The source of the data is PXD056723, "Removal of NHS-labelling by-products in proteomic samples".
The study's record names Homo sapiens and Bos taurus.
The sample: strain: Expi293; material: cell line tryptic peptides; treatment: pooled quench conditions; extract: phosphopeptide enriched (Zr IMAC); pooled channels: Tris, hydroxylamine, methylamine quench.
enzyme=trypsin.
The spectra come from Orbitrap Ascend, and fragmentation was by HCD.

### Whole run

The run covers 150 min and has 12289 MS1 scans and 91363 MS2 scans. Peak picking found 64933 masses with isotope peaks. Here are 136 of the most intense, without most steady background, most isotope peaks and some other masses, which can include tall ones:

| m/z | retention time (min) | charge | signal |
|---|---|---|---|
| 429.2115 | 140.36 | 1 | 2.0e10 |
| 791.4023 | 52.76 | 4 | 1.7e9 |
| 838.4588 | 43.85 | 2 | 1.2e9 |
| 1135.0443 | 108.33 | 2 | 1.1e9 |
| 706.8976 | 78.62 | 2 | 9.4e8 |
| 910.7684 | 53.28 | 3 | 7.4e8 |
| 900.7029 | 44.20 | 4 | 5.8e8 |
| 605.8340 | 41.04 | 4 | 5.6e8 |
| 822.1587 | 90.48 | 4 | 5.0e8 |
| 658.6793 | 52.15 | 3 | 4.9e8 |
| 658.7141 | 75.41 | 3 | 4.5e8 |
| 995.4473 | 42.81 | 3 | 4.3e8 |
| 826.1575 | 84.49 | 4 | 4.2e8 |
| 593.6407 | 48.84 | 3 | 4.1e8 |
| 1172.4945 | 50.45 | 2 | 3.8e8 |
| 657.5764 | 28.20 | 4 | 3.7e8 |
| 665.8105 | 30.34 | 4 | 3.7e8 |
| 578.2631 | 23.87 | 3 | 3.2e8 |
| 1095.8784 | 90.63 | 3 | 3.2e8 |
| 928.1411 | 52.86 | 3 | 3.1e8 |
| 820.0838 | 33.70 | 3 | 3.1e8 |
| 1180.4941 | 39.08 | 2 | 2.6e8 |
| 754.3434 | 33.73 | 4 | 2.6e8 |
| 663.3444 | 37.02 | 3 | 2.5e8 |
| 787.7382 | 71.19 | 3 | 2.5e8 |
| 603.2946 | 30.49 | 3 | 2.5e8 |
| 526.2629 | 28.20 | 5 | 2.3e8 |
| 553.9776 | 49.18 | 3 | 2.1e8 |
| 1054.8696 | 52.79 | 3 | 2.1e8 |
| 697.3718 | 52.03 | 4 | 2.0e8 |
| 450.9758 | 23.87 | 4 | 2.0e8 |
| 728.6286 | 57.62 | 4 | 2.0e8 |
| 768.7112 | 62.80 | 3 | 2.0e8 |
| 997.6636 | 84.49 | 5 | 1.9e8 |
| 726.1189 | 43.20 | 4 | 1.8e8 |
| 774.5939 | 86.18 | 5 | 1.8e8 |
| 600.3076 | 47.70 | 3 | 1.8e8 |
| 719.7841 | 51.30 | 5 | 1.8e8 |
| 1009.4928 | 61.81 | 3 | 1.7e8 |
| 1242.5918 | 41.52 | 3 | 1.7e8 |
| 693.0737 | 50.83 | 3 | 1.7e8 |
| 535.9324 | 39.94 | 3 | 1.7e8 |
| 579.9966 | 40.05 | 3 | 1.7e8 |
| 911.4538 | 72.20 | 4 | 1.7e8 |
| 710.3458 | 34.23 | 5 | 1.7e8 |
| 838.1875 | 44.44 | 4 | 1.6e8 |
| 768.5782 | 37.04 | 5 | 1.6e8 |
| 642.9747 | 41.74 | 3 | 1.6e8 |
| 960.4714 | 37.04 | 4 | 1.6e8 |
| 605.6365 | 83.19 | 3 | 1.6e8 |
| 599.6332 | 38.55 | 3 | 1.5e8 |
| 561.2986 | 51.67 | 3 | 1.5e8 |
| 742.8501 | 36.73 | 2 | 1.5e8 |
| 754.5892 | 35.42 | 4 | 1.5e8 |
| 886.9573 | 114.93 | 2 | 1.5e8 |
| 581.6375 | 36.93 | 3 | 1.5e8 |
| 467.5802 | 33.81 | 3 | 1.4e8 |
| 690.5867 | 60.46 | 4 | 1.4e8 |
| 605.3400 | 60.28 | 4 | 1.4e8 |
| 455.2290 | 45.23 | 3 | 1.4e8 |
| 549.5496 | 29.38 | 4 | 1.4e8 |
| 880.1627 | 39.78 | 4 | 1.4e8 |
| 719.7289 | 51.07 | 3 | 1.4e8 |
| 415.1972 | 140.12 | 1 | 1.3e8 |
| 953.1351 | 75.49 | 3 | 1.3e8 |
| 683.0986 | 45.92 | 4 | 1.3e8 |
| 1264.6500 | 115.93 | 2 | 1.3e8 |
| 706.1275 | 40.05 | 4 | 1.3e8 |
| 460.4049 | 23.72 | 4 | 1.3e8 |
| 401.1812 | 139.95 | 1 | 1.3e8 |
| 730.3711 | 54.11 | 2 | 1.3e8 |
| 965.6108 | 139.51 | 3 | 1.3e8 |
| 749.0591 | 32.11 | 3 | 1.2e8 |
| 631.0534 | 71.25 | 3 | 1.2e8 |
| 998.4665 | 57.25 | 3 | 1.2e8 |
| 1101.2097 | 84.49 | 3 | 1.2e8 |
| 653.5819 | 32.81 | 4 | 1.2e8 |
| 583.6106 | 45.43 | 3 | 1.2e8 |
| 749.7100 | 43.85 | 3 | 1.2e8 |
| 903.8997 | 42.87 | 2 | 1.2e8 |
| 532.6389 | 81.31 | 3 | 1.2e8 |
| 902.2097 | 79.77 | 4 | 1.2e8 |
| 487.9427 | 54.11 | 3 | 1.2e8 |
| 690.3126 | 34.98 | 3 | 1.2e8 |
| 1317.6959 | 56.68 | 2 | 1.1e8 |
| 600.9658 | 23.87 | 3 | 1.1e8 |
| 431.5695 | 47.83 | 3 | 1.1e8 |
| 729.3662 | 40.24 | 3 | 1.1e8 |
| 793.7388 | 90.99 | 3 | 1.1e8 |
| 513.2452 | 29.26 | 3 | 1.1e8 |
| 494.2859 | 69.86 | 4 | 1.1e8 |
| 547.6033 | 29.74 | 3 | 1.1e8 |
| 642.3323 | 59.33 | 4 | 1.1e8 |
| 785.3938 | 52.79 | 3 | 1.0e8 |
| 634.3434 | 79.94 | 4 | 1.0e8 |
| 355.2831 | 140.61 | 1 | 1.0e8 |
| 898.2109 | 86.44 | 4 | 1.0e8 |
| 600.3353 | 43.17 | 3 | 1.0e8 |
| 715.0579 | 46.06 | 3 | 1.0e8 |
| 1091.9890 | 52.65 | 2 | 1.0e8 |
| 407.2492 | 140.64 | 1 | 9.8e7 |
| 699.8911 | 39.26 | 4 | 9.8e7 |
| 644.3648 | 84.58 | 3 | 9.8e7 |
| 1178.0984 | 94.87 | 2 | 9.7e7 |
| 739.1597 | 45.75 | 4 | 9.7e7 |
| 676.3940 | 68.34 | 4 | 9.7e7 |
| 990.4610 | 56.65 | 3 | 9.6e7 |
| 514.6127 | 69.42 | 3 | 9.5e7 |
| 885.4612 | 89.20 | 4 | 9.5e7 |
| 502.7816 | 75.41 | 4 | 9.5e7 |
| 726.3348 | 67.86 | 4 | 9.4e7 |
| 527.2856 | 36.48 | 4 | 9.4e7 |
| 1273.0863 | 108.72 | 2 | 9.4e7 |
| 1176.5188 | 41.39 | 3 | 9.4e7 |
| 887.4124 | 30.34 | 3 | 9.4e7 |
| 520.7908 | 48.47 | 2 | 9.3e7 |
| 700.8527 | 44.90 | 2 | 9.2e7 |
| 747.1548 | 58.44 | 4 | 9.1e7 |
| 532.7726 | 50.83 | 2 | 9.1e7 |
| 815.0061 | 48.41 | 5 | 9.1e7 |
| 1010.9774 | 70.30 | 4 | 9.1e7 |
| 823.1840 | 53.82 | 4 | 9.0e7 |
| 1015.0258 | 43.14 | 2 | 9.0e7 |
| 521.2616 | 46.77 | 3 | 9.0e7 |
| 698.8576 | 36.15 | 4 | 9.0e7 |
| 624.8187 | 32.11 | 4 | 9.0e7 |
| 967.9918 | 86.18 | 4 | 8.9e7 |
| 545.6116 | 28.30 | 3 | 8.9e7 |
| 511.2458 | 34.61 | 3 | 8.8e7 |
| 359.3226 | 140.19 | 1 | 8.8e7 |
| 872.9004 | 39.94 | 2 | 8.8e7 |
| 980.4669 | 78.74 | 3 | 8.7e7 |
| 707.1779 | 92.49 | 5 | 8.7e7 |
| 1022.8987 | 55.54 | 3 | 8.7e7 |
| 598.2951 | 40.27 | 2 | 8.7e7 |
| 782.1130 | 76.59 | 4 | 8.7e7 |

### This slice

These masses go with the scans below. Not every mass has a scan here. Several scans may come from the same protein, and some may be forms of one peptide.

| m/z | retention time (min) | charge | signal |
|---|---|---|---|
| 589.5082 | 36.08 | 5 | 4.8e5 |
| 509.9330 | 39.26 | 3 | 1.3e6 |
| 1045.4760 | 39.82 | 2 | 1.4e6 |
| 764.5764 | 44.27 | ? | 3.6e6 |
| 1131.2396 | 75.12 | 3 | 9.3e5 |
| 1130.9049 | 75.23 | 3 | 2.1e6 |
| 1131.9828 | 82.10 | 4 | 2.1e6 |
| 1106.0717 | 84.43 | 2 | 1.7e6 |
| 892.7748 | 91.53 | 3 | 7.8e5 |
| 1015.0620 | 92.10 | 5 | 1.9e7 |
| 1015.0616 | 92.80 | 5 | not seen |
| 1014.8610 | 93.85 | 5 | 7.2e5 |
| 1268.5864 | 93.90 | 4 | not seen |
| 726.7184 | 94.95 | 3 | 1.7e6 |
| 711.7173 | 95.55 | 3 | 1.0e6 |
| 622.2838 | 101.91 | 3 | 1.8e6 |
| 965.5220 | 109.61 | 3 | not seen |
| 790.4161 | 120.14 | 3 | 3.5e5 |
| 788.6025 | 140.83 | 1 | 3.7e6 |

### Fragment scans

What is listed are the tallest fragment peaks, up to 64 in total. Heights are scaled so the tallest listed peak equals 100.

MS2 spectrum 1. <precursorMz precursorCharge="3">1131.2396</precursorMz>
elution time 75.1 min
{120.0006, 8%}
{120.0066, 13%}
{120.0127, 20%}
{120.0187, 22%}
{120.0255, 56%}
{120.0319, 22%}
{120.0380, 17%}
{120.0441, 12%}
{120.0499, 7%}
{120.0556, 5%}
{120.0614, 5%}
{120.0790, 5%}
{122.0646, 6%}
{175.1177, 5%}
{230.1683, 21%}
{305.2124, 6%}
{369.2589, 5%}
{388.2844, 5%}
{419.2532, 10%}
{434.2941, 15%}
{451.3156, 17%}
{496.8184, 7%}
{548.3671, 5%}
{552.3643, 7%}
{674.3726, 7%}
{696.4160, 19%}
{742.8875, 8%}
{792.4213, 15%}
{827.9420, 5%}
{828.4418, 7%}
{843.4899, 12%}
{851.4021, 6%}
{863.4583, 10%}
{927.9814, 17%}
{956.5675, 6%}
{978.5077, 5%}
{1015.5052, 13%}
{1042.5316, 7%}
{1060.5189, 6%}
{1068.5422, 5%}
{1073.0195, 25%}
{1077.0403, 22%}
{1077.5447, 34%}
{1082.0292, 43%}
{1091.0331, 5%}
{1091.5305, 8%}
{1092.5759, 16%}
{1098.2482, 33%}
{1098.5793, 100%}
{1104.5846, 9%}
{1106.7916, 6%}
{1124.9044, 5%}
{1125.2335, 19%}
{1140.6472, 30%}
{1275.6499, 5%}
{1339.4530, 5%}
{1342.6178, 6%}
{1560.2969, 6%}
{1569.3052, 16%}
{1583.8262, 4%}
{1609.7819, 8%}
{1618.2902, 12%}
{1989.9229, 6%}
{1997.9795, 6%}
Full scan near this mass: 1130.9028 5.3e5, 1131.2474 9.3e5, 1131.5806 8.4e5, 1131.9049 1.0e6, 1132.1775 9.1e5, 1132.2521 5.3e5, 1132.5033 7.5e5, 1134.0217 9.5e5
Annotated peaks: 451.3156 is y(1) +K(+304.21) | 552.3643 is y(2) +T | 696.4160 is y(4) +GS | 843.4899 is y(5) +F | 956.5675 is y(6) +L | 1140.6472 is y(8) +PS | 419.2532 is b(1) +(+304.21)-N | 851.4021 is b(5) | 742.8875 is b(8)++ +SNK(+304.21) | 1583.8262 is b(9) +V | 792.4213 is b(9)++ | 827.9420 is b(10)++ +A | 863.4583 is b(11)++ +A | 927.9814 is b(12)++ +E | 978.5077 is b(13)++ +T | 1042.5316 is b(14)++ +Q | 434.2941 is y(1)-NH3 | 1077.0403 is b(15)-H3PO4++ | 1098.2482 is p-H3PO4+++ | 1124.9044 is p-H2O+++ | 1125.2335 is p-NH3+++ | 120.0790 is imm. F | 305.2124 is whole tag | 828.4418 is b(10)++ M+1 | 1077.5447 is b(15)-H3PO4++ M+1 | 1098.5793 is p-H3PO4+++ M+1
Top candidate: (+304.21)-NSESESNK(+304.21)VAAETQS(+79.97)PSLFGSTK(+304.21) as its M+1 isotope 0.98
From: Nuclear pore complex protein Nup50 (NUP50, Q9UKX7)

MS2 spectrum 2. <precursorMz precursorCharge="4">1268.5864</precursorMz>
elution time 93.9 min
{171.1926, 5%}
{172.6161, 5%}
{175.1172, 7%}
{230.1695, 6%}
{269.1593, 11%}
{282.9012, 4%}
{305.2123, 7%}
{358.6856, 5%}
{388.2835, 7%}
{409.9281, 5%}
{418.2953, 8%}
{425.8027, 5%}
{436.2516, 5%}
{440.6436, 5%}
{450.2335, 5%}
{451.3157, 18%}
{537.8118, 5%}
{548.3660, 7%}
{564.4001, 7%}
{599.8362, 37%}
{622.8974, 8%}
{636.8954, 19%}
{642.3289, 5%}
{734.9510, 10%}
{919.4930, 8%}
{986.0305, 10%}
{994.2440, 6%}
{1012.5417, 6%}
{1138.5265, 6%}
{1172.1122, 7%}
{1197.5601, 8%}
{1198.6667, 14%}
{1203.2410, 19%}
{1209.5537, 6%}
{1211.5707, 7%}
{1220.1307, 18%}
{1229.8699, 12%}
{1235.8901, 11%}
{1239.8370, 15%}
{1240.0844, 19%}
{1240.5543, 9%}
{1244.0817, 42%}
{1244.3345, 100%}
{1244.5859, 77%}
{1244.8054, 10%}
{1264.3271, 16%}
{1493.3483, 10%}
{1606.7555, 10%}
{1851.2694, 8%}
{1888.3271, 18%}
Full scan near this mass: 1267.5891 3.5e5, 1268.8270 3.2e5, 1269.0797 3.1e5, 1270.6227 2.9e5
Annotated peaks: 269.1593 is y(2) +HI | 1198.6667 is y(8) | 599.8362 is y(8)++ | 418.2953 is b(1) +(+304.21)-L | 425.8027 is b(2)++ +K(+304.21) | 636.8954 is b(6)++ | 734.9510 is b(8)++ +PV | 986.0305 is b(12)++ | 305.2123 is whole tag
Top candidate: (+304.21)-LK(+304.21)DLGHPVEEEDELES(+79.97)GDQEDEDDESEDPGK(+304.21)DLDHI as its M+1 isotope 0.30 / (+304.21)-LK(+304.21)DLGHPVEEEDELESGDQEDEDDES(+79.97)EDPGK(+304.21)DLDHI as its M+1 isotope 0.30 / other 0.40
From: General vesicular transport factor p115 (USO1, O60763), if the peptide is right

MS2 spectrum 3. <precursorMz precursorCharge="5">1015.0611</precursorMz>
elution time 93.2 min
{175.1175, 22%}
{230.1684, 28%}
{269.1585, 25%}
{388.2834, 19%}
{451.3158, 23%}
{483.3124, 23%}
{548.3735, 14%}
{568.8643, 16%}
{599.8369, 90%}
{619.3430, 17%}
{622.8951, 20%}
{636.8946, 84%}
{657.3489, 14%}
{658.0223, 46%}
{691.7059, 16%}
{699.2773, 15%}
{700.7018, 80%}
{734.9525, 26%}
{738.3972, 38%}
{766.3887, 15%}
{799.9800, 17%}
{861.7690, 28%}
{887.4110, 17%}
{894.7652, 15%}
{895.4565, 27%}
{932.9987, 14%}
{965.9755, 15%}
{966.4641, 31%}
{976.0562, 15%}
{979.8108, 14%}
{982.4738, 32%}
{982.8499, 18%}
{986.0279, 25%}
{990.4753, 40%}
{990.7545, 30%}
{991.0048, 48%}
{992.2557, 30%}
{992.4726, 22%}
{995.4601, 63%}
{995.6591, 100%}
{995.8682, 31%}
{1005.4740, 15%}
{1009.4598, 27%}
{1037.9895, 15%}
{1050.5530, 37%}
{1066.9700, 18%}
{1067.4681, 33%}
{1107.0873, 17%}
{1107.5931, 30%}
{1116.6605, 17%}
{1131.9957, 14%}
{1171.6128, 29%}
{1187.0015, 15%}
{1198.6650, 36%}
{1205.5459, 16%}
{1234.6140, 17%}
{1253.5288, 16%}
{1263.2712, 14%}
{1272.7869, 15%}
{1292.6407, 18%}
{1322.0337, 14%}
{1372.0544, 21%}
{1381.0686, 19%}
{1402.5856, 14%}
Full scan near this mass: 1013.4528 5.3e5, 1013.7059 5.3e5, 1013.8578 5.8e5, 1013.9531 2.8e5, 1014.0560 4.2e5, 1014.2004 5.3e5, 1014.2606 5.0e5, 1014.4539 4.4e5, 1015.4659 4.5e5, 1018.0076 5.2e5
Annotated peaks: 269.1585 is y(2) +HI | 1198.6650 is y(8) | 599.8369 is y(8)++ | 657.3489 is y(9)++ +D | 887.4110 is y(13)++ | 1009.4598 is y(15)++ +ED | 1066.9700 is y(16)++ +D | 483.3124 is b(3)++ +(+304.21)-LK(+304.21)D | 1272.7869 is b(6) +LGH | 636.8946 is b(6)++ | 734.9525 is b(8)++ +PV | 619.3430 is b(11)+++ +EEE | 986.0279 is b(12)++ +D | 1050.5530 is b(13)++ +E | 700.7018 is b(13)+++ | 1107.0873 is b(14)++ +L | 738.3972 is b(14)+++ | 1171.6128 is b(15)++ +E | 1187.0015 is y(18)-NH3++ | 699.2773 is int PVEEED | 1067.4681 is y(16)++ M+1 | 1107.5931 is b(14)++ M+1
Top candidate: (+304.21)-LK(+304.21)DLGHPVEEEDELES(+79.97)GDQEDEDDESEDPGK(+304.21)DLDHI as its M+1 isotope 0.75 / (+304.21)-LK(+304.21)DLGHPVEEEDELESGDQEDEDDES(+79.97)EDPGK(+304.21)DLDHI as its M+1 isotope 0.10 / (+304.21)-LK(+304.21)DLGHPVEEEDELES(+79.97)GDQ(+0.98)EDEDDESEDPGK(+304.21)DLDHI 0.05
From: General vesicular transport factor p115 (USO1, O60763)

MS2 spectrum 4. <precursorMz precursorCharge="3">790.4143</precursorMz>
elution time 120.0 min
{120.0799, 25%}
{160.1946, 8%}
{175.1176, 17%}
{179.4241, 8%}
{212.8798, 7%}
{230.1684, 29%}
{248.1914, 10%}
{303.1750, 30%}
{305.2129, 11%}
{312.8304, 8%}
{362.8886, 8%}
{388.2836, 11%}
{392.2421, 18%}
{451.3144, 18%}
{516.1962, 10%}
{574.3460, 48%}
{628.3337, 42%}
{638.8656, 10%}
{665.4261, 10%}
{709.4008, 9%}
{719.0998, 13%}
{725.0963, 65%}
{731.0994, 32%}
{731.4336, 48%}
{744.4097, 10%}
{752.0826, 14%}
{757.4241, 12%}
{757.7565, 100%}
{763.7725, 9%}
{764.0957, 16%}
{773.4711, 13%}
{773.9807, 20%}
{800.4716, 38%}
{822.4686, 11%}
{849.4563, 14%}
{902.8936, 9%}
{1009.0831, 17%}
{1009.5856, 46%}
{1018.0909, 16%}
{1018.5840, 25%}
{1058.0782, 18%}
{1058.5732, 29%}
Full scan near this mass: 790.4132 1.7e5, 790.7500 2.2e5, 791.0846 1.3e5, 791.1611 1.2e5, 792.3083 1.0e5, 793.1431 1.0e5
Annotated peaks: 175.1176 is y(1) +R | 303.1750 is y(2) +Q | 628.3337 is y(5) +PVE | 849.4563 is y(11)++ | 392.2421 is b(1) +(+304.21)-S | 638.8656 is y(8)-H3PO4++ | 800.4716 is y(11)-H3PO4++ | 574.3460 is b(3)-H3PO4 | 665.4261 is b(7)-H3PO4++ | 822.4686 is b(9)-H3PO4++ | 757.7565 is p-H3PO4+++ | 120.0799 is imm. F | 305.2129 is whole tag
Top candidate: (+304.21)-SLS(+79.97)PLIK(+304.21)FS(+79.97)PVEQR 0.99
From: HAUS augmin-like complex subunit 6 (HAUS6, Q7Z4H7)

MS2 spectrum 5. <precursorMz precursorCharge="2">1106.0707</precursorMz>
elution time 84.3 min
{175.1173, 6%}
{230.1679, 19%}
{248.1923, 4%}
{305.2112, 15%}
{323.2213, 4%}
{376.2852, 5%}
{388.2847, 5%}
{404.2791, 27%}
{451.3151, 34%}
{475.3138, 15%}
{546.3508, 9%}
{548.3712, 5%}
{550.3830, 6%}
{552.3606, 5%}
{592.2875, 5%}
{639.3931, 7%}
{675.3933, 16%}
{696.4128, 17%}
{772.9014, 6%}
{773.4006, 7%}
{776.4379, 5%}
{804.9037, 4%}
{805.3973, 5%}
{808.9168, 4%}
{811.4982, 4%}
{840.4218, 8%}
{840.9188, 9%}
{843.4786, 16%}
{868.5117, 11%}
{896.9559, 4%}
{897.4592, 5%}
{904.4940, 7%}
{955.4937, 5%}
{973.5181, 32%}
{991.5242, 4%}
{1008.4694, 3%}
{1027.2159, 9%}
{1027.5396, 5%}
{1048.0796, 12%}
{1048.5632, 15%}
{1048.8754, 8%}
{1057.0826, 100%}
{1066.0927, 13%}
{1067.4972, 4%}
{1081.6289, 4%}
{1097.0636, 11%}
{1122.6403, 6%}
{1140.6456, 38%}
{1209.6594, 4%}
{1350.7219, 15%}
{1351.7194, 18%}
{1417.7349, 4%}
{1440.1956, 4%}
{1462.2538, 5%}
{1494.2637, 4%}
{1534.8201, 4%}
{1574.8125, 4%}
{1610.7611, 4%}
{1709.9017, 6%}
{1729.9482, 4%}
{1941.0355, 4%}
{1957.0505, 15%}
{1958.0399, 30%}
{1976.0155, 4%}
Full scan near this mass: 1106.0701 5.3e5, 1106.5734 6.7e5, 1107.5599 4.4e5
Annotated peaks: 451.3151 is y(1) +K(+304.21) | 552.3606 is y(2) +T | 639.3931 is y(3) +S | 696.4128 is y(4) +G | 843.4786 is y(5) +F | 1140.6456 is y(8) +PSL | 404.2791 is b(1) +(+304.21)-V | 475.3138 is b(2) +A | 546.3508 is b(3) +A | 675.3933 is b(4) +E | 776.4379 is b(5) +T | 904.4940 is b(6) +Q | 1122.6403 is y(8)-H2O | 1209.6594 is y(9)-H3PO4 | 973.5181 is b(7)-H3PO4 | 376.2852 is a(1) | 1057.0826 is p-H3PO4++ | 1097.0636 is p-H2O++ | 305.2112 is whole tag
Top candidate: (+304.21)-VAAETQS(+79.97)PSLFGSTK(+304.21) 0.95
From: Nuclear pore complex protein Nup50 (NUP50, Q9UKX7)

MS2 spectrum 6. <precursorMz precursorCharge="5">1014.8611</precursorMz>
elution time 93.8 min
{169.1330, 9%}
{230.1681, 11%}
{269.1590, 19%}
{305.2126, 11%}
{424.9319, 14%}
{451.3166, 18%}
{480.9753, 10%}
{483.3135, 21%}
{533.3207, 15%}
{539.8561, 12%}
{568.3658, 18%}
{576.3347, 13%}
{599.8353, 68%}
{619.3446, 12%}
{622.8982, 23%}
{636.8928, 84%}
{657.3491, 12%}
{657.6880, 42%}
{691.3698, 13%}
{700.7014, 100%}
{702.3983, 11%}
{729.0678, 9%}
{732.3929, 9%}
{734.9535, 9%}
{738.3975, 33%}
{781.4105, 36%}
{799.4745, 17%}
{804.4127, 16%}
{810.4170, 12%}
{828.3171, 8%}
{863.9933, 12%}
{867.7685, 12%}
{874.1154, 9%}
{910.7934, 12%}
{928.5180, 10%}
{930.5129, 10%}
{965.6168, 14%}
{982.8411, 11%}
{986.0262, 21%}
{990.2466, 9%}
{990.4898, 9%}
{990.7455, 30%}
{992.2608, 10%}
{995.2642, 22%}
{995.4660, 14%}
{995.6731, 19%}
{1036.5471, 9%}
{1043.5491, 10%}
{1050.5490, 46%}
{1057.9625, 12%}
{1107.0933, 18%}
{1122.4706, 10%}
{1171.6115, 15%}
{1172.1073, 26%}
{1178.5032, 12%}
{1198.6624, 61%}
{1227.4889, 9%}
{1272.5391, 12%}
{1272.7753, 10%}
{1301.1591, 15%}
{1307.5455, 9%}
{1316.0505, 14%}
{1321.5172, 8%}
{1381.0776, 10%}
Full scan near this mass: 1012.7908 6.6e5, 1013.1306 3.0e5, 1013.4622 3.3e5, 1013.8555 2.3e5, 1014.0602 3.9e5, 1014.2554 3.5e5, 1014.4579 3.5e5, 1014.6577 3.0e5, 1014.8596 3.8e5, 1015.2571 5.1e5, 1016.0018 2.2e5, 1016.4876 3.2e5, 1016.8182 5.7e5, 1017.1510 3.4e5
Annotated peaks: 269.1590 is y(2) +HI | 1198.6624 is y(8) | 599.8353 is y(8)++ | 657.3491 is y(9)++ +D | 1321.5172 is y(20)++ | 965.6168 is b(3) +(+304.21)-LK(+304.21)D | 483.3135 is b(3)++ | 539.8561 is b(4)++ +L | 568.3658 is b(5)++ +G | 1272.7753 is b(6) +H | 636.8928 is b(6)++ | 424.9319 is b(6)+++ | 734.9535 is b(8)++ +PV | 799.4745 is b(9)++ +E | 533.3207 is b(9)+++ | 863.9933 is b(10)++ +E | 576.3347 is b(10)+++ | 928.5180 is b(11)++ +E | 619.3446 is b(11)+++ | 986.0262 is b(12)++ +D | 657.6880 is b(12)+++ | 1050.5490 is b(13)++ +E | 700.7014 is b(13)+++ | 1107.0933 is b(14)++ +L | 738.3975 is b(14)+++ | 1171.6115 is b(15)++ +E | 781.4105 is b(15)+++ | 810.4170 is b(16)+++ +S | 1301.1591 is b(18)++ +GD | 867.7685 is b(18)+++ | 1057.9625 is y(16)-H3PO4++ | 1122.4706 is y(17)-H3PO4++ | 1272.5391 is y(20)-H3PO4++ | 1316.0505 is y(21)-H3PO4++ | 995.2642 is p-H3PO4^5 | 930.5129 is int PGK(+304.21)DLD | 305.2126 is whole tag | 995.4660 is p-H3PO4^5 M+1 | 995.6731 is p-H3PO4^5 M+2 | 1172.1073 is b(15)++ M+1
Top candidate: (+304.21)-LK(+304.21)DLGHPVEEEDELESGDQEDEDDES(+79.97)EDPGK(+304.21)DLDHI 0.95 / (+304.21)-LK(+304.21)DLGHPVEEEDELES(+79.97)GDQEDEDDESEDPGK(+304.21)DLDHI 0.05
From: General vesicular transport factor p115 (USO1, O60763)

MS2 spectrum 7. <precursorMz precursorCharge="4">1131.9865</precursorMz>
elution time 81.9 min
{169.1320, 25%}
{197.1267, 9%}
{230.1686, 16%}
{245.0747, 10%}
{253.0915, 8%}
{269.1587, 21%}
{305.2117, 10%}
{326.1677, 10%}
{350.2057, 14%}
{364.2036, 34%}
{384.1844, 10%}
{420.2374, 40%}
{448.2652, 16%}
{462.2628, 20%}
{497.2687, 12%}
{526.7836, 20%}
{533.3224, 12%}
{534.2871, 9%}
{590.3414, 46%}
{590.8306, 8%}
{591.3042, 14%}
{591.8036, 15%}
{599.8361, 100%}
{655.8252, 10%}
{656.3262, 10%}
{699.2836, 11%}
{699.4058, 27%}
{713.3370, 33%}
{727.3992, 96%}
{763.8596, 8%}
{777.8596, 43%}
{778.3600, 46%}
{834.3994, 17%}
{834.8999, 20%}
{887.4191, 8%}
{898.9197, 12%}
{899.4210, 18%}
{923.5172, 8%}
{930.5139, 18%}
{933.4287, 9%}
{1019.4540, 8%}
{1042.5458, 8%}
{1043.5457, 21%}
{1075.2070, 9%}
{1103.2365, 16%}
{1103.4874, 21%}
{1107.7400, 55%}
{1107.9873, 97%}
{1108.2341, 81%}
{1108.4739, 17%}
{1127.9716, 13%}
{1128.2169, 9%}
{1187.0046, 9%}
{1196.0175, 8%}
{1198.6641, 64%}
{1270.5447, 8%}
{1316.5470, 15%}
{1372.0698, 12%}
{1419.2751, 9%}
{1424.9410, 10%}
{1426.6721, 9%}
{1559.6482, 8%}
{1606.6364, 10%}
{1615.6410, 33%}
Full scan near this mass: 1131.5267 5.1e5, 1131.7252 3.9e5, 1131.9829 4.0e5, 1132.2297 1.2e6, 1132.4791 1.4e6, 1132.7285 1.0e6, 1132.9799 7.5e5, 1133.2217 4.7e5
Compared with scan 6, the neutral mass is about 545.35 Da lighter. The peaks in common include scan 6's y(2), y(8) and y(8)++. Moved by the same mass, divided by the ion's charge: scan 6's b(10)++ to 591.3042 (b(8)++ here), b(12)++ to 713.3370 (b(10)++ here), b(13)++ to 777.8596 (b(11)++ here), b(14)++ to 834.3994 (b(12)++ here), b(15)++ to 898.9197 (b(13)++ here).
Annotated peaks: 269.1587 is y(2) +HI | 384.1844 is y(3) +D | 497.2687 is y(4) +L | 1198.6641 is y(8) | 599.8361 is y(8)++ | 887.4191 is y(13)++ | 420.2374 is b(1) +(+304.21)-D | 533.3224 is b(2) +L | 590.3414 is b(3) +G | 727.3992 is b(4) +H | 364.2036 is b(4)++ | 923.5172 is b(6) +PV | 462.2628 is b(6)++ | 526.7836 is b(7)++ +E | 591.3042 is b(8)++ +E | 655.8252 is b(9)++ +E | 713.3370 is b(10)++ +D | 777.8596 is b(11)++ +E | 834.3994 is b(12)++ +L | 898.9197 is b(13)++ +E | 590.8306 is y(8)-H2O++ | 1187.0046 is y(18)-NH3++ | 933.4287 is b(14)-H3PO4++ | 1019.4540 is b(16)-H3PO4++ | 699.4058 is a(4) | 169.1320 is int PV-CO | 197.1267 is int PV | 245.0747 is int ED | 253.0915 is int DH | 326.1677 is int PVE | 930.5139 is int PGK(+304.21)DLD | 305.2117 is whole tag | 591.8036 is b(8)++ M+1 | 656.3262 is b(9)++ M+1 | 778.3600 is b(11)++ M+1 | 834.8999 is b(12)++ M+1 | 899.4210 is b(13)++ M+1
Top candidate: (+304.21)-DLGHPVEEEDELES(+79.97)GDQEDEDDESEDPGK(+304.21)DLDHI 0.95
From: General vesicular transport factor p115 (USO1, O60763)

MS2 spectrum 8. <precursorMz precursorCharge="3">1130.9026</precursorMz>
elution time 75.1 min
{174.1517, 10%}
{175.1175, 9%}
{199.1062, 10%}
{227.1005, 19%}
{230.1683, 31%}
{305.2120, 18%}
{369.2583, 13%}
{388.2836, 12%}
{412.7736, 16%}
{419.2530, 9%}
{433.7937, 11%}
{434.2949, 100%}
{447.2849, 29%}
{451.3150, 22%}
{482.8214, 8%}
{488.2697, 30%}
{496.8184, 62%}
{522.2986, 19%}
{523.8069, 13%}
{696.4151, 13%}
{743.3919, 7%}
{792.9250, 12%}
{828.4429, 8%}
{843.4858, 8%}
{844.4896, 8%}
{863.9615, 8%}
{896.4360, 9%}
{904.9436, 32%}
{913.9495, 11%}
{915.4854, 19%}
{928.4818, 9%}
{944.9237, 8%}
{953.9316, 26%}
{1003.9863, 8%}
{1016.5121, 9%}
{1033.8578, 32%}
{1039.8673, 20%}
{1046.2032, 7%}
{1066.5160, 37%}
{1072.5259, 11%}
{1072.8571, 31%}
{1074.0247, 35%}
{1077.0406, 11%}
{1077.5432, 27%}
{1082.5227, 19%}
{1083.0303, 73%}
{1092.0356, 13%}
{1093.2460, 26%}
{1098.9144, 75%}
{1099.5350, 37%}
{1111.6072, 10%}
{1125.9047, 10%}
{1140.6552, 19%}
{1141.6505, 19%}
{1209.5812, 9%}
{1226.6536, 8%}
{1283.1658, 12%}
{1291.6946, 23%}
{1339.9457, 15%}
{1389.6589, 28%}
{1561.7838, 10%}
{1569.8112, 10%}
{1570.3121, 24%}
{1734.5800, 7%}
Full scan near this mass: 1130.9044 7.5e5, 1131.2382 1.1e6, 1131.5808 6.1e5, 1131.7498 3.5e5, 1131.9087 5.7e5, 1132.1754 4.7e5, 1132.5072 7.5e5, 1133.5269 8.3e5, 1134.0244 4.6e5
Annotated peaks: 451.3150 is y(1) +K(+304.21) | 696.4151 is y(4) +GST | 843.4858 is y(5) +F | 522.2986 is y(7)++ +SL | 1140.6552 is y(8) +P | 419.2530 is b(1) +(+304.21)-N | 1082.5227 is b(14)++ | 434.2949 is y(1)-NH3 | 488.2697 is b(2)-H3PO4 | 1074.0247 is b(14)-NH3++ | 1077.0406 is b(15)-H3PO4++ | 1209.5812 is b(17)-NH3++ | 305.2120 is whole tag | 844.4896 is y(5) M+1 | 1077.5432 is b(15)-H3PO4++ M+1 | 1141.6505 is y(8) M+1
Top candidate: (+304.21)-NS(+79.97)ESESNK(+304.21)VAAETQSPSLFGSTK(+304.21) 0.50 / (+304.21)-NSES(+79.97)ESNK(+304.21)VAAETQSPSLFGSTK(+304.21) 0.25 / (+304.21)-NSESES(+79.97)NK(+304.21)VAAETQSPSLFGSTK(+304.21) 0.10 / (+304.21)-NSESESNK(+304.21)VAAETQS(+79.97)PSLFGSTK(+304.21) 0.05
From: Nuclear pore complex protein Nup50 (NUP50, Q9UKX7)

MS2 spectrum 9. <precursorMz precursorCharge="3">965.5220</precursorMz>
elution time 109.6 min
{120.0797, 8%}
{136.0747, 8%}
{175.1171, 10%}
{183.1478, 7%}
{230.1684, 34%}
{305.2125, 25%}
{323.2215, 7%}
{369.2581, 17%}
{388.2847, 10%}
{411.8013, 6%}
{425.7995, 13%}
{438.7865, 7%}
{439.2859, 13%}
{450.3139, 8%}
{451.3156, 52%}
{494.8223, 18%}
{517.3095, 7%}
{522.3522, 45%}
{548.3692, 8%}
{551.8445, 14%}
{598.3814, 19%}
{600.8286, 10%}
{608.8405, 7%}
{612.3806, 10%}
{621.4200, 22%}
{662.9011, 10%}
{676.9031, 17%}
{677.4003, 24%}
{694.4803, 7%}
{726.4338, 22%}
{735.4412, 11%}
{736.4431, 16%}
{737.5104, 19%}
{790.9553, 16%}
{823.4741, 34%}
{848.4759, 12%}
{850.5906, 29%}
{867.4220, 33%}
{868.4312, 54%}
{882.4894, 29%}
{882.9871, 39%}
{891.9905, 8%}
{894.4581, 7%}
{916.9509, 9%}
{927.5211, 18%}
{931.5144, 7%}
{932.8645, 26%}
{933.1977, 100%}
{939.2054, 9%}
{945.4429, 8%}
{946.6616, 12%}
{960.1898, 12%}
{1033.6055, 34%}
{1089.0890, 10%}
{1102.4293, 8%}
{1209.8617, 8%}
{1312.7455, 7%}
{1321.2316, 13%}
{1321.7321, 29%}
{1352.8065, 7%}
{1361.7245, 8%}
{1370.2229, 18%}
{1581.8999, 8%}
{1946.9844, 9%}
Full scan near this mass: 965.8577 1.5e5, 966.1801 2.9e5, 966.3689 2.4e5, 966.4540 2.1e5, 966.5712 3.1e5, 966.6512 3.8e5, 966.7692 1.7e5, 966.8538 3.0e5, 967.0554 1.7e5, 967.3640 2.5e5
Annotated peaks: 451.3156 is y(1) +K(+304.21) | 522.3522 is y(2) +A | 621.4200 is y(3) +V | 736.4431 is y(4) +D | 823.4741 is y(5) +S | 1033.6055 is y(7) +PL | 517.3095 is y(7)++ | 737.5104 is b(1) +(+304.21)-K(+304.21) | 369.2581 is b(1)++ | 850.5906 is b(2) +I | 425.7995 is b(2)++ | 612.3806 is b(5)++ +PEF | 676.9031 is b(6)++ +E | 726.4338 is b(7)++ +V | 790.9553 is b(8)++ +E | 608.8405 is y(9)-H3PO4++ | 1946.9844 is y(15)-H3PO4 | 882.4894 is b(10)-H3PO4++ | 932.8645 is p-H3PO4+++ | 120.0797 is imm. F | 305.2125 is whole tag | 677.4003 is b(6)++ M+1 | 882.9871 is b(10)-H3PO4++ M+1
Top candidate: (+304.21)-K(+304.21)IPEFEVENS(+79.97)PLSDVAK(+304.21) 0.99
From: HAUS augmin-like complex subunit 6 (HAUS6, Q7Z4H7)

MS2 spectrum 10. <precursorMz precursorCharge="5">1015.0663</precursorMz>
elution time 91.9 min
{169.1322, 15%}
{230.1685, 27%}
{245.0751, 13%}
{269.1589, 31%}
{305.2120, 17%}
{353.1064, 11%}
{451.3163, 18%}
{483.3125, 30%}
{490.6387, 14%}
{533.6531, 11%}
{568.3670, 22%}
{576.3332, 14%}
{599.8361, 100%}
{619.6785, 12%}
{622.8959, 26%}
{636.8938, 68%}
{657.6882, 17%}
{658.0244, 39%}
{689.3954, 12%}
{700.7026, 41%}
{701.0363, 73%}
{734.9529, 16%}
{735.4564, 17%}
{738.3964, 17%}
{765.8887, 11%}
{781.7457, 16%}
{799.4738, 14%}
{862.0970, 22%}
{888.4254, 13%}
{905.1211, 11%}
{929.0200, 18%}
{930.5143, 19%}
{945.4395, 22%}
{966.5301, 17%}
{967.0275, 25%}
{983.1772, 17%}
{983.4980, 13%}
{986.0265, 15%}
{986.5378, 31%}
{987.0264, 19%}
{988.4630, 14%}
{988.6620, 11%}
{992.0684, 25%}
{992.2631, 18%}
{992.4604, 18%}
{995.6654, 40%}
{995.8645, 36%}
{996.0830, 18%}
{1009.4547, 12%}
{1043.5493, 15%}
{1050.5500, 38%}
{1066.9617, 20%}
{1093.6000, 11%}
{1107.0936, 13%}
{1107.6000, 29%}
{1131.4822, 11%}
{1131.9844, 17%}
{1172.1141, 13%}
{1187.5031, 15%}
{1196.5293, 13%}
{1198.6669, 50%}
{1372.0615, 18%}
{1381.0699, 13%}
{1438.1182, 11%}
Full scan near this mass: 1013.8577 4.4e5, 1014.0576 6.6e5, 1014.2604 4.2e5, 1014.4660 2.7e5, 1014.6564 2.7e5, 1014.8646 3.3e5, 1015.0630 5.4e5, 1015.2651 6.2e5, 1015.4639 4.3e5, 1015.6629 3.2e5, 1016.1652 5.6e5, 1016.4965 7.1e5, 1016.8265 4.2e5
Annotated peaks: 269.1589 is y(2) +HI | 1198.6669 is y(8) | 599.8361 is y(8)++ | 1009.4547 is y(15)++ | 1066.9617 is y(16)++ +D | 1131.4822 is y(17)++ +E | 483.3125 is b(3)++ +(+304.21)-LK(+304.21)D | 568.3670 is b(5)++ +LG | 636.8938 is b(6)++ +H | 734.9529 is b(8)++ +PV | 799.4738 is b(9)++ +E | 576.3332 is b(10)+++ +E | 986.0265 is b(12)++ +ED | 657.6882 is b(12)+++ | 1050.5500 is b(13)++ +E | 700.7026 is b(13)+++ | 1107.0936 is b(14)++ +L | 738.3964 is b(14)+++ | 930.5143 is int PGK(+304.21)DLD | 305.2120 is whole tag | 658.0244 is b(12)+++ M+1 | 701.0363 is b(13)+++ M+1 | 735.4564 is b(8)++ M+1 | 1107.6000 is b(14)++ M+1 | 1131.9844 is y(17)++ M+1
Top candidate: (+304.21)-LK(+304.21)DLGHPVEEEDELES(+79.97)GDQEDEDDESEDPGK(+304.21)DLDHI as its M+1 isotope 0.85 / other 0.15
From: General vesicular transport factor p115 (USO1, O60763)

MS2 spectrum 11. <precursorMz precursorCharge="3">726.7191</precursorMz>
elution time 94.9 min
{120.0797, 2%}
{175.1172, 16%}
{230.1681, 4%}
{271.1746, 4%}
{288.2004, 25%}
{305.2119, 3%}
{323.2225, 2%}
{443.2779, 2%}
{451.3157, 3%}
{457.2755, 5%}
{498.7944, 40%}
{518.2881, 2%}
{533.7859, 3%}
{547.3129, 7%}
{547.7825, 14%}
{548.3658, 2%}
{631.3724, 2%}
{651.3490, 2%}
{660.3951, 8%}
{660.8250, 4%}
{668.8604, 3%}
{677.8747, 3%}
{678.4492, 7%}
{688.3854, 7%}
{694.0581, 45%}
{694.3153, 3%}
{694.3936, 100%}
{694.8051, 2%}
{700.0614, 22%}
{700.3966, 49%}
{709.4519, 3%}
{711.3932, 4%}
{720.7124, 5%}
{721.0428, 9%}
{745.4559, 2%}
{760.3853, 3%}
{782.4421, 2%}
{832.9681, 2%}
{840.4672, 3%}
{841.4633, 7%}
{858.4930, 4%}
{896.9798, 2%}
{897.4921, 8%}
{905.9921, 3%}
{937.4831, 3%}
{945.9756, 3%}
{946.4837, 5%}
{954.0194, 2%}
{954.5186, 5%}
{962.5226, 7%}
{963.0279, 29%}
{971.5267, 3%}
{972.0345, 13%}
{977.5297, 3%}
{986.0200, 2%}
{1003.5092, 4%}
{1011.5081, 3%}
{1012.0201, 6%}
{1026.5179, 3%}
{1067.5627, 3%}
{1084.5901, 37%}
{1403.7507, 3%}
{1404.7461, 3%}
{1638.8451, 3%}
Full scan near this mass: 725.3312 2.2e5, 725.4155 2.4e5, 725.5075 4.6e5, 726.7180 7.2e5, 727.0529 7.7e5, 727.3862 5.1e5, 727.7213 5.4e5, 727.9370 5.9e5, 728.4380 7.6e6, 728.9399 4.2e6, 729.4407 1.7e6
Annotated peaks: 175.1172 is y(1) +R | 288.2004 is y(2) +I | 518.2881 is y(4) +TE | 631.3724 is y(5) +I | 858.4930 is y(7) +NL | 1084.5901 is y(9) +PE | 547.3129 is b(2) +(+304.21)-NQ | 660.3951 is b(3) +I | 457.2755 is b(5)++ +PR | 547.7825 is b(6)++ +T(+79.97) | 660.8250 is b(8)++ +PE | 945.9756 is b(13)++ | 271.1746 is y(2)-NH3 | 841.4633 is y(7)-NH3 | 1067.5627 is y(9)-NH3 | 498.7944 is b(6)-H3PO4++ | 668.8604 is b(9)-H3PO4++ | 896.9798 is b(13)-H3PO4++ | 694.0581 is p-H3PO4+++ | 720.7124 is p-H2O+++ | 721.0428 is p-NH3+++ | 305.2119 is whole tag | 694.3936 is p-H3PO4+++ M+1 | 946.4837 is b(13)++ M+1
Top candidate: (+304.21)-NQIPRT(+79.97)PENLITEIR 0.99
From: HAUS augmin-like complex subunit 6 (HAUS6, Q7Z4H7)

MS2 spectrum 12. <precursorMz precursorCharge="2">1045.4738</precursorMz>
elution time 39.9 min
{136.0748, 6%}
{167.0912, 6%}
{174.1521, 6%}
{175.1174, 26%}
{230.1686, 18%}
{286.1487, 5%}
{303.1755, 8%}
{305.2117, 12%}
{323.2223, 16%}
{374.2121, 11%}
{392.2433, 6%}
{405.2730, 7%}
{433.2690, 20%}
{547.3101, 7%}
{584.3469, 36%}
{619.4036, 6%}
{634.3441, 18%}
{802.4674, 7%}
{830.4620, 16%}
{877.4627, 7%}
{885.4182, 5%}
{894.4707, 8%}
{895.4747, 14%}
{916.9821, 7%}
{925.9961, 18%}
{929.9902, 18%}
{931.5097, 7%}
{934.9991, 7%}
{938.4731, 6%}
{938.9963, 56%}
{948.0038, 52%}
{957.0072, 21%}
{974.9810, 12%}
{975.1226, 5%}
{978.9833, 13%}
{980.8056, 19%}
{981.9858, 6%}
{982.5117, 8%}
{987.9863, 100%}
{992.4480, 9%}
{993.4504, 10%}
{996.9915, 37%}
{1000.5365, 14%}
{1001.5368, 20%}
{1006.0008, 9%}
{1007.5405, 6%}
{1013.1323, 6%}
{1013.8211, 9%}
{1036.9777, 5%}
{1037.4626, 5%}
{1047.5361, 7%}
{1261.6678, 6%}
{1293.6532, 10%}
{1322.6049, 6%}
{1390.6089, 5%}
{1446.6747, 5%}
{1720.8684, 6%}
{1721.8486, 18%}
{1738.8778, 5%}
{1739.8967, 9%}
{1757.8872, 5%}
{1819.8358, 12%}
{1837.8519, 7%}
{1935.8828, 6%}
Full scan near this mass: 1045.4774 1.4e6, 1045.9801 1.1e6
Annotated peaks: 175.1174 is y(1) +R | 303.1755 is y(2) +Q | 374.2121 is y(3) +A | 584.3469 is y(5) +PL | 992.4480 is y(9) | 433.2690 is b(1) +(+304.21)-Q | 547.3101 is b(2) +N | 634.3441 is b(3) +S | 830.4620 is b(5) +PV | 931.5097 is b(6) +T | 286.1487 is y(2)-NH3 | 894.4707 is y(9)-H3PO4 | 1000.5365 is b(7)-H3PO4 | 405.2730 is a(1) | 802.4674 is a(5) | 305.2117 is whole tag | 993.4504 is y(9) M+1
Top candidate: (+304.21)-QNSPVTS(+79.97)PGSS(+79.97)PLAQR 0.90 / (+304.21)-QNSPVTS(+79.97)PGS(+79.97)SPLAQR 0.10
From: E3 ubiquitin-protein ligase CBL-B (CBLB, Q13191)

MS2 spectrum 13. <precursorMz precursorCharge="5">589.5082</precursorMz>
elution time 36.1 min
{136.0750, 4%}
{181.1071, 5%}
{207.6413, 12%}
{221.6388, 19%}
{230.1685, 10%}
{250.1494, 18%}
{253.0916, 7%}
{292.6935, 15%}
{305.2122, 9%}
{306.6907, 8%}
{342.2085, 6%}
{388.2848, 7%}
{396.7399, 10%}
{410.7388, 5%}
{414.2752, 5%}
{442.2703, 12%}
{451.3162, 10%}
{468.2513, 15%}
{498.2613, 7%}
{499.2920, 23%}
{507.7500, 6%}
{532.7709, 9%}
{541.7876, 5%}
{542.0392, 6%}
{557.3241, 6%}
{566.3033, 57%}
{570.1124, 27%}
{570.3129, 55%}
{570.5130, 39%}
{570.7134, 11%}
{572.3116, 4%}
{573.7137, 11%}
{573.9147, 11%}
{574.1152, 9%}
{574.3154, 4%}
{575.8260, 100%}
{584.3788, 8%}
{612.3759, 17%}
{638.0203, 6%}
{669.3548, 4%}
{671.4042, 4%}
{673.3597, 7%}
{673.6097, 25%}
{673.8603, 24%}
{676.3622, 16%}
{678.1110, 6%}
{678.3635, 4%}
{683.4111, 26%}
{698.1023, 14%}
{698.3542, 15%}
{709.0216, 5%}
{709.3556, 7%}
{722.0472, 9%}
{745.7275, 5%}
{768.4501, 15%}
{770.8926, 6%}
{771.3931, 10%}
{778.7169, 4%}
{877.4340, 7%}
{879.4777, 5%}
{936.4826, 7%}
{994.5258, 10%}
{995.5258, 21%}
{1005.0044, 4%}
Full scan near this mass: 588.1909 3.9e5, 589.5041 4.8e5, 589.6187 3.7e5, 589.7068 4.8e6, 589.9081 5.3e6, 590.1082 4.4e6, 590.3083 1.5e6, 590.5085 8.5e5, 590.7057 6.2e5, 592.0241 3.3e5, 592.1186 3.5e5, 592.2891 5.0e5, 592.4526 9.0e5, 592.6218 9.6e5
Annotated peaks: none made
Top candidate: no reliable match

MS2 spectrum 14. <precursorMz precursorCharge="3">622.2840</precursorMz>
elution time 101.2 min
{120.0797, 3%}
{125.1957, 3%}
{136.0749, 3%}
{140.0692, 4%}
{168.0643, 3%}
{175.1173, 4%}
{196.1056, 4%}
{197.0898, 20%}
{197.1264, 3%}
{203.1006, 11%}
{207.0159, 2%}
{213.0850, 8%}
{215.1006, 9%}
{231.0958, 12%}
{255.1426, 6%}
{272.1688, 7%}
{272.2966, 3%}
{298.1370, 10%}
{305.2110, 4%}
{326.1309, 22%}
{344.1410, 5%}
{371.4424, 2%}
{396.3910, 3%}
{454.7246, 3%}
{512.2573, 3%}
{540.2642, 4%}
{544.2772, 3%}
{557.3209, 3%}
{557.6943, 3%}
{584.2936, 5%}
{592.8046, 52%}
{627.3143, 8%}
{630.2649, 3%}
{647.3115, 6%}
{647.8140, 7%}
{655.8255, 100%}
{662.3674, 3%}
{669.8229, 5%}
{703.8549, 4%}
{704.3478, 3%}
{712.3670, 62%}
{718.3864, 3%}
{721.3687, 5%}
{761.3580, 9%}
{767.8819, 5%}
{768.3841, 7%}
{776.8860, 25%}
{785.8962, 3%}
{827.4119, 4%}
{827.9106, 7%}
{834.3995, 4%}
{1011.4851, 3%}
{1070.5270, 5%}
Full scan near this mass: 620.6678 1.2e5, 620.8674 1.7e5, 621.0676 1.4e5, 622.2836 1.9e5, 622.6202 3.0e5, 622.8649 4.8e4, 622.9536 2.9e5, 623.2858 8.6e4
Annotated peaks: 175.1173 is y(1) +R | 272.1688 is y(2) +P | 540.2642 is y(4) +HM | 834.3995 is y(6) +FF | 544.2772 is y(8)++ +PR | 592.8046 is y(9)++ +P | 761.3580 is y(12)++ +IGS(+79.97) | 215.1006 is b(2) +(+42.01)-AT | 344.1410 is b(3) +E | 255.1426 is y(2)-NH3 | 1070.5270 is y(8)-NH3 | 584.2936 is y(9)-NH3++ | 627.3143 is y(10)-H3PO4++ | 655.8255 is y(11)-H3PO4++ | 712.3670 is y(12)-H3PO4++ | 776.8860 is y(13)-H3PO4++ | 827.4119 is y(14)-H3PO4++ | 197.0898 is b(2)-H2O | 326.1309 is b(3)-H2O | 203.1006 is int TE-CO | 213.0850 is int TE-H2O | 231.0958 is int TE | 120.0797 is imm. F | 827.9106 is y(14)-H3PO4++ M+1
Top candidate: (+42.01)-ATEIGS(+79.97)PPRFFHMPR 0.99
From: pre-mRNA 3' end processing protein WDR33 (WDR33, Q9C0J8)

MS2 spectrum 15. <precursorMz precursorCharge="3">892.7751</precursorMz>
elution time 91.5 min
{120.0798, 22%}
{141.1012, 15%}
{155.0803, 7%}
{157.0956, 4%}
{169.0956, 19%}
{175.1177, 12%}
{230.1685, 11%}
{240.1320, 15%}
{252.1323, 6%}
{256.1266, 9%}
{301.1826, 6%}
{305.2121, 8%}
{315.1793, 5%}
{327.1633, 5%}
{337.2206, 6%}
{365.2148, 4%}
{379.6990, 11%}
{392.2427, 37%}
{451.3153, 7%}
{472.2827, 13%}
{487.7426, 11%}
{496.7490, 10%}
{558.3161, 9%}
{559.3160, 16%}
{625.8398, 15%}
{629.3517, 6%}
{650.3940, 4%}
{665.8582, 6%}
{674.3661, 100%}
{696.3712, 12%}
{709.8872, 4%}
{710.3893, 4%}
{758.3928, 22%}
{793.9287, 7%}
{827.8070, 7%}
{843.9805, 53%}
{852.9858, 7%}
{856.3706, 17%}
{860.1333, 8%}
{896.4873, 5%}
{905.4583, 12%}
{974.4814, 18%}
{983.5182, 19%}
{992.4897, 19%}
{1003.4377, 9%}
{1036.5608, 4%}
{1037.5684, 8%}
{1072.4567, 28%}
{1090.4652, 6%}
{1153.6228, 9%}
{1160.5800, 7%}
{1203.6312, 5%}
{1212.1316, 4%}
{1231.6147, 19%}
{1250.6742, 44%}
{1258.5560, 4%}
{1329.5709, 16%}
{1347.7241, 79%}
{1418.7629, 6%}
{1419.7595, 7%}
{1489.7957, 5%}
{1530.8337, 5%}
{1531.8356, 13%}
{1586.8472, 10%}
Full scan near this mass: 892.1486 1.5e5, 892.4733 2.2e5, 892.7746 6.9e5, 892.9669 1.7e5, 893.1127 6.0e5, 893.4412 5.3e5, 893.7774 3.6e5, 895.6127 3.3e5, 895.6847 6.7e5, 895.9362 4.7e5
Annotated peaks: 175.1177 is y(1) +R | 472.2827 is y(4) +PSL | 559.3160 is y(5) +S | 696.3712 is y(6) +H | 896.4873 is y(8) +SI | 983.5182 is y(9) +S | 1153.6228 is y(11) +GI | 1250.6742 is y(12) +P | 625.8398 is y(12)++ | 1347.7241 is y(13) +P | 674.3661 is y(13)++ | 1418.7629 is y(14) +A | 709.8872 is y(14)++ | 1489.7957 is y(15) +A | 1586.8472 is y(16) +P | 793.9287 is y(16)++ | 392.2427 is b(1) +(+304.21)-S | 856.3706 is b(5) | 1003.4377 is b(6) +F | 1090.4652 is b(7) +S | 1258.5560 is b(9) +PA | 665.8582 is y(13)-NH3++ | 558.3161 is b(3)-H3PO4 | 629.3517 is b(4)-H3PO4 | 758.3928 is b(5)-H3PO4 | 905.4583 is b(6)-H3PO4 | 992.4897 is b(7)-H3PO4 | 1072.4567 is b(7)-H2O | 1160.5800 is b(9)-H3PO4 | 1231.6147 is b(10)-H3PO4 | 141.1012 is int PA-CO | 155.0803 is int PG | 169.0956 is int PA | 240.1320 is int PAA | 252.1323 is int PPG | 256.1266 is int SPA | 327.1633 is int SPAA | 365.2148 is int PPGI | 120.0798 is imm. F | 305.2121 is whole tag | 710.3893 is y(14)++ M+1 | 1419.7595 is y(14) M+1
Top candidate: (+304.21)-SPS(+79.97)AEFSPAAPPGISSIHSPSLR 0.95
From: Zinc finger FYVE domain-containing protein 26 (ZFYVE26, Q68DK2)

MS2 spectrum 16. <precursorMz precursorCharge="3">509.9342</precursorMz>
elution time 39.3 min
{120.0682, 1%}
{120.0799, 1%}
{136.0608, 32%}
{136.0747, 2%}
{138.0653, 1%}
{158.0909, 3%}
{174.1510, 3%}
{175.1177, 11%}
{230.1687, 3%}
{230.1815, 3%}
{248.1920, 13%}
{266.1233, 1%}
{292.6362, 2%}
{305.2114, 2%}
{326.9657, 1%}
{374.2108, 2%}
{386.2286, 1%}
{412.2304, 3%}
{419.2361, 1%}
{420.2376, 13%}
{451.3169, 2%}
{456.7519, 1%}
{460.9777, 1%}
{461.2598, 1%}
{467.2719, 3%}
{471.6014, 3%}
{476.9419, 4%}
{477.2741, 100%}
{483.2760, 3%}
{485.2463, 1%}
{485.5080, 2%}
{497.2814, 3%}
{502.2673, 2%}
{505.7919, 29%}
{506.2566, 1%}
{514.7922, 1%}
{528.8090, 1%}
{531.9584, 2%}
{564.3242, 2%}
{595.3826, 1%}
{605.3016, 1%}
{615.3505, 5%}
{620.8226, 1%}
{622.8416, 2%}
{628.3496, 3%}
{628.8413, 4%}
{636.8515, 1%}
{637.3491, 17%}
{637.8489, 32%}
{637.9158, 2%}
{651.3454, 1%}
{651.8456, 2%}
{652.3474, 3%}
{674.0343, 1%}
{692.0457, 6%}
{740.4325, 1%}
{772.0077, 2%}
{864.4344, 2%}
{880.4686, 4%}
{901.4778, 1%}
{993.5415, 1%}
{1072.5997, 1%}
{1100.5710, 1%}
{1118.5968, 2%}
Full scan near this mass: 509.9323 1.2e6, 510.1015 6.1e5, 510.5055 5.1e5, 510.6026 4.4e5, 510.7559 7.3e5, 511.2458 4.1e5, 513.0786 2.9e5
Annotated peaks: 175.1177 is y(1) +R | 374.2108 is y(3) +AQ | 502.2673 is y(4) +Q | 615.3505 is y(5) +L | 386.2286 is y(6)++ +R | 420.2376 is b(1) +(+304.21)-D | 158.0909 is y(1)-NH3 | 485.2463 is y(4)-NH3 | 505.7919 is y(9)-H3PO4++ | 528.8090 is b(7)-H3PO4++ | 564.3242 is b(8)-H3PO4++ | 628.3496 is b(9)-H3PO4++ | 477.2741 is p-H3PO4+++ | 305.2114 is whole tag
Top candidate: (+304.21)-DLGS(+79.97)RLQAQR 0.99
From: DDRGK domain-containing protein 1 (DDRGK1, Q96HY6)

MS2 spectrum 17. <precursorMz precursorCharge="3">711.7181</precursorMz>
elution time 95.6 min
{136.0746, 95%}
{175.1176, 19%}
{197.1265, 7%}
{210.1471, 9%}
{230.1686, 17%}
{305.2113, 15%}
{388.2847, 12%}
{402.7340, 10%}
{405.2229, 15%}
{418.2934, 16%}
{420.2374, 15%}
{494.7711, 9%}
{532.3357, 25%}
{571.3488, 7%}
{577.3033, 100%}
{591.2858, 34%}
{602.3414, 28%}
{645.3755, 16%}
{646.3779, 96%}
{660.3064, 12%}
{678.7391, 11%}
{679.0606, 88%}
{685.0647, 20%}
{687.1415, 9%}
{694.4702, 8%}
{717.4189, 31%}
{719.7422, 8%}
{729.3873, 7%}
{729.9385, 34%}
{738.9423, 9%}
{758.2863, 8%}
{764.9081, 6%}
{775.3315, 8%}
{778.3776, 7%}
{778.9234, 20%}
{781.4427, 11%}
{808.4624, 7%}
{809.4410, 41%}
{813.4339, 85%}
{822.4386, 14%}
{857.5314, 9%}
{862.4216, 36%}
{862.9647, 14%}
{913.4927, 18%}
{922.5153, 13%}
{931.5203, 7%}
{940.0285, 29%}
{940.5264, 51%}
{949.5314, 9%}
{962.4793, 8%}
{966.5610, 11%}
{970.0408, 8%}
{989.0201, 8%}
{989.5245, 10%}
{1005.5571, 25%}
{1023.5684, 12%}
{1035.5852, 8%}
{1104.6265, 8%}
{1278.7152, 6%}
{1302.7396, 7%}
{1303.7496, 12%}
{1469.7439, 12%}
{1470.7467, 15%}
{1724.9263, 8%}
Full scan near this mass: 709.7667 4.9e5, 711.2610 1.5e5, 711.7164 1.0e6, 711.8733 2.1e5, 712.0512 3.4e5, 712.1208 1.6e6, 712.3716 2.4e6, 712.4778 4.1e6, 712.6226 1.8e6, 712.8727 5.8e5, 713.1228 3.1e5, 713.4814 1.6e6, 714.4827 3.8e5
Annotated peaks: 175.1176 is y(1) +R | 577.3033 is y(5) | 717.4189 is y(10)++ | 420.2374 is b(1) +(+304.21)-D | 778.9234 is b(8)++ | 1724.9263 is b(10) +PA | 862.9647 is b(10)++ | 808.4624 is y(12)-H3PO4++ | 602.3414 is b(3)-H3PO4 | 729.9385 is b(8)-H3PO4++ | 679.0606 is p-H3PO4+++ | 857.5314 is int PVLK(+304.21)D | 305.2113 is whole tag
Top candidate: (+304.21)-DIS(+79.97)PVLK(+304.21)DPASFR 0.90
From: Adenine phosphoribosyltransferase (APRT, P07741)

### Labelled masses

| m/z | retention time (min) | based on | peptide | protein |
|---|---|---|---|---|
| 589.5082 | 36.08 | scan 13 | unassigned | - |
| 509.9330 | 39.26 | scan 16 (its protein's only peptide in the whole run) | (+304.21)-DLGS(+79.97)RLQAQR | DDRGK1 (rests on one peptide) |
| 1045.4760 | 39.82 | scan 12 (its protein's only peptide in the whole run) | (+304.21)-QNSPVTS(+79.97)PGSS(+79.97)PLAQR (site uncertain) | CBLB (rests on one peptide) |
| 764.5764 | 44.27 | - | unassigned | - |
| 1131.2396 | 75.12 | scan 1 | (+304.21)-NSESESNK(+304.21)VAAETQS(+79.97)PSLFGSTK(+304.21) as its M+1 isotope | NUP50 |
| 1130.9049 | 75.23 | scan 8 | (+304.21)-NS(+79.97)ESESNK(+304.21)VAAETQSPSLFGSTK(+304.21) (site uncertain) | NUP50 |
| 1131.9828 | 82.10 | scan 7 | (+304.21)-DLGHPVEEEDELES(+79.97)GDQEDEDDESEDPGK(+304.21)DLDHI | USO1 |
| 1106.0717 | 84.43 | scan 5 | (+304.21)-VAAETQS(+79.97)PSLFGSTK(+304.21) | NUP50 |
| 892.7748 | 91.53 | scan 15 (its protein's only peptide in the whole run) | (+304.21)-SPS(+79.97)AEFSPAAPPGISSIHSPSLR | ZFYVE26 (rests on one peptide) |
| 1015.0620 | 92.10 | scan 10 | (+304.21)-LK(+304.21)DLGHPVEEEDELES(+79.97)GDQEDEDDESEDPGK(+304.21)DLDHI as its M+1 isotope | USO1 |
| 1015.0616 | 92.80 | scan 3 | (+304.21)-LK(+304.21)DLGHPVEEEDELES(+79.97)GDQEDEDDESEDPGK(+304.21)DLDHI as its M+1 isotope (modification uncertain) | USO1 |
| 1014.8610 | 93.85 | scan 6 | (+304.21)-LK(+304.21)DLGHPVEEEDELESGDQEDEDDES(+79.97)EDPGK(+304.21)DLDHI (site uncertain) | USO1 |
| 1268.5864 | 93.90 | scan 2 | (+304.21)-LK(+304.21)DLGHPVEEEDELES(+79.97)GDQEDEDDESEDPGK(+304.21)DLDHI as its M+1 isotope (only a guess) | USO1, if the peptide is right |
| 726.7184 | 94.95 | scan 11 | (+304.21)-NQIPRT(+79.97)PENLITEIR | HAUS6 |
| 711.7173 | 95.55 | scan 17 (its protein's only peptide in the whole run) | (+304.21)-DIS(+79.97)PVLK(+304.21)DPASFR | APRT (rests on one peptide) |
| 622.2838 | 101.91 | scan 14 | (+42.01)-ATEIGS(+79.97)PPRFFHMPR | WDR33 |
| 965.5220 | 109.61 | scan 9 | (+304.21)-K(+304.21)IPEFEVENS(+79.97)PLSDVAK(+304.21) | HAUS6 |
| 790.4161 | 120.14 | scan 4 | (+304.21)-SLS(+79.97)PLIK(+304.21)FS(+79.97)PVEQR | HAUS6 |
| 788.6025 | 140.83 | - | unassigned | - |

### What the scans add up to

- Scans 1, 5 and 8: 2 peptides of Nuclear pore complex protein Nup50 (NUP50, Q9UKX7). These scans cover residues 207-229 of its 468 residues.
- Scans 3, 6, 7 and 10: 2 peptides of General vesicular transport factor p115 (USO1, O60763). These scans cover residues 927-962 of its 962 residues. Scan 2 may belong here too.
- Scans 4, 9 and 11: 3 peptides of HAUS augmin-like complex subunit 6 (HAUS6, Q7Z4H7). These scans cover residues 498-514, 579-593 and 906-919 of its 955 residues.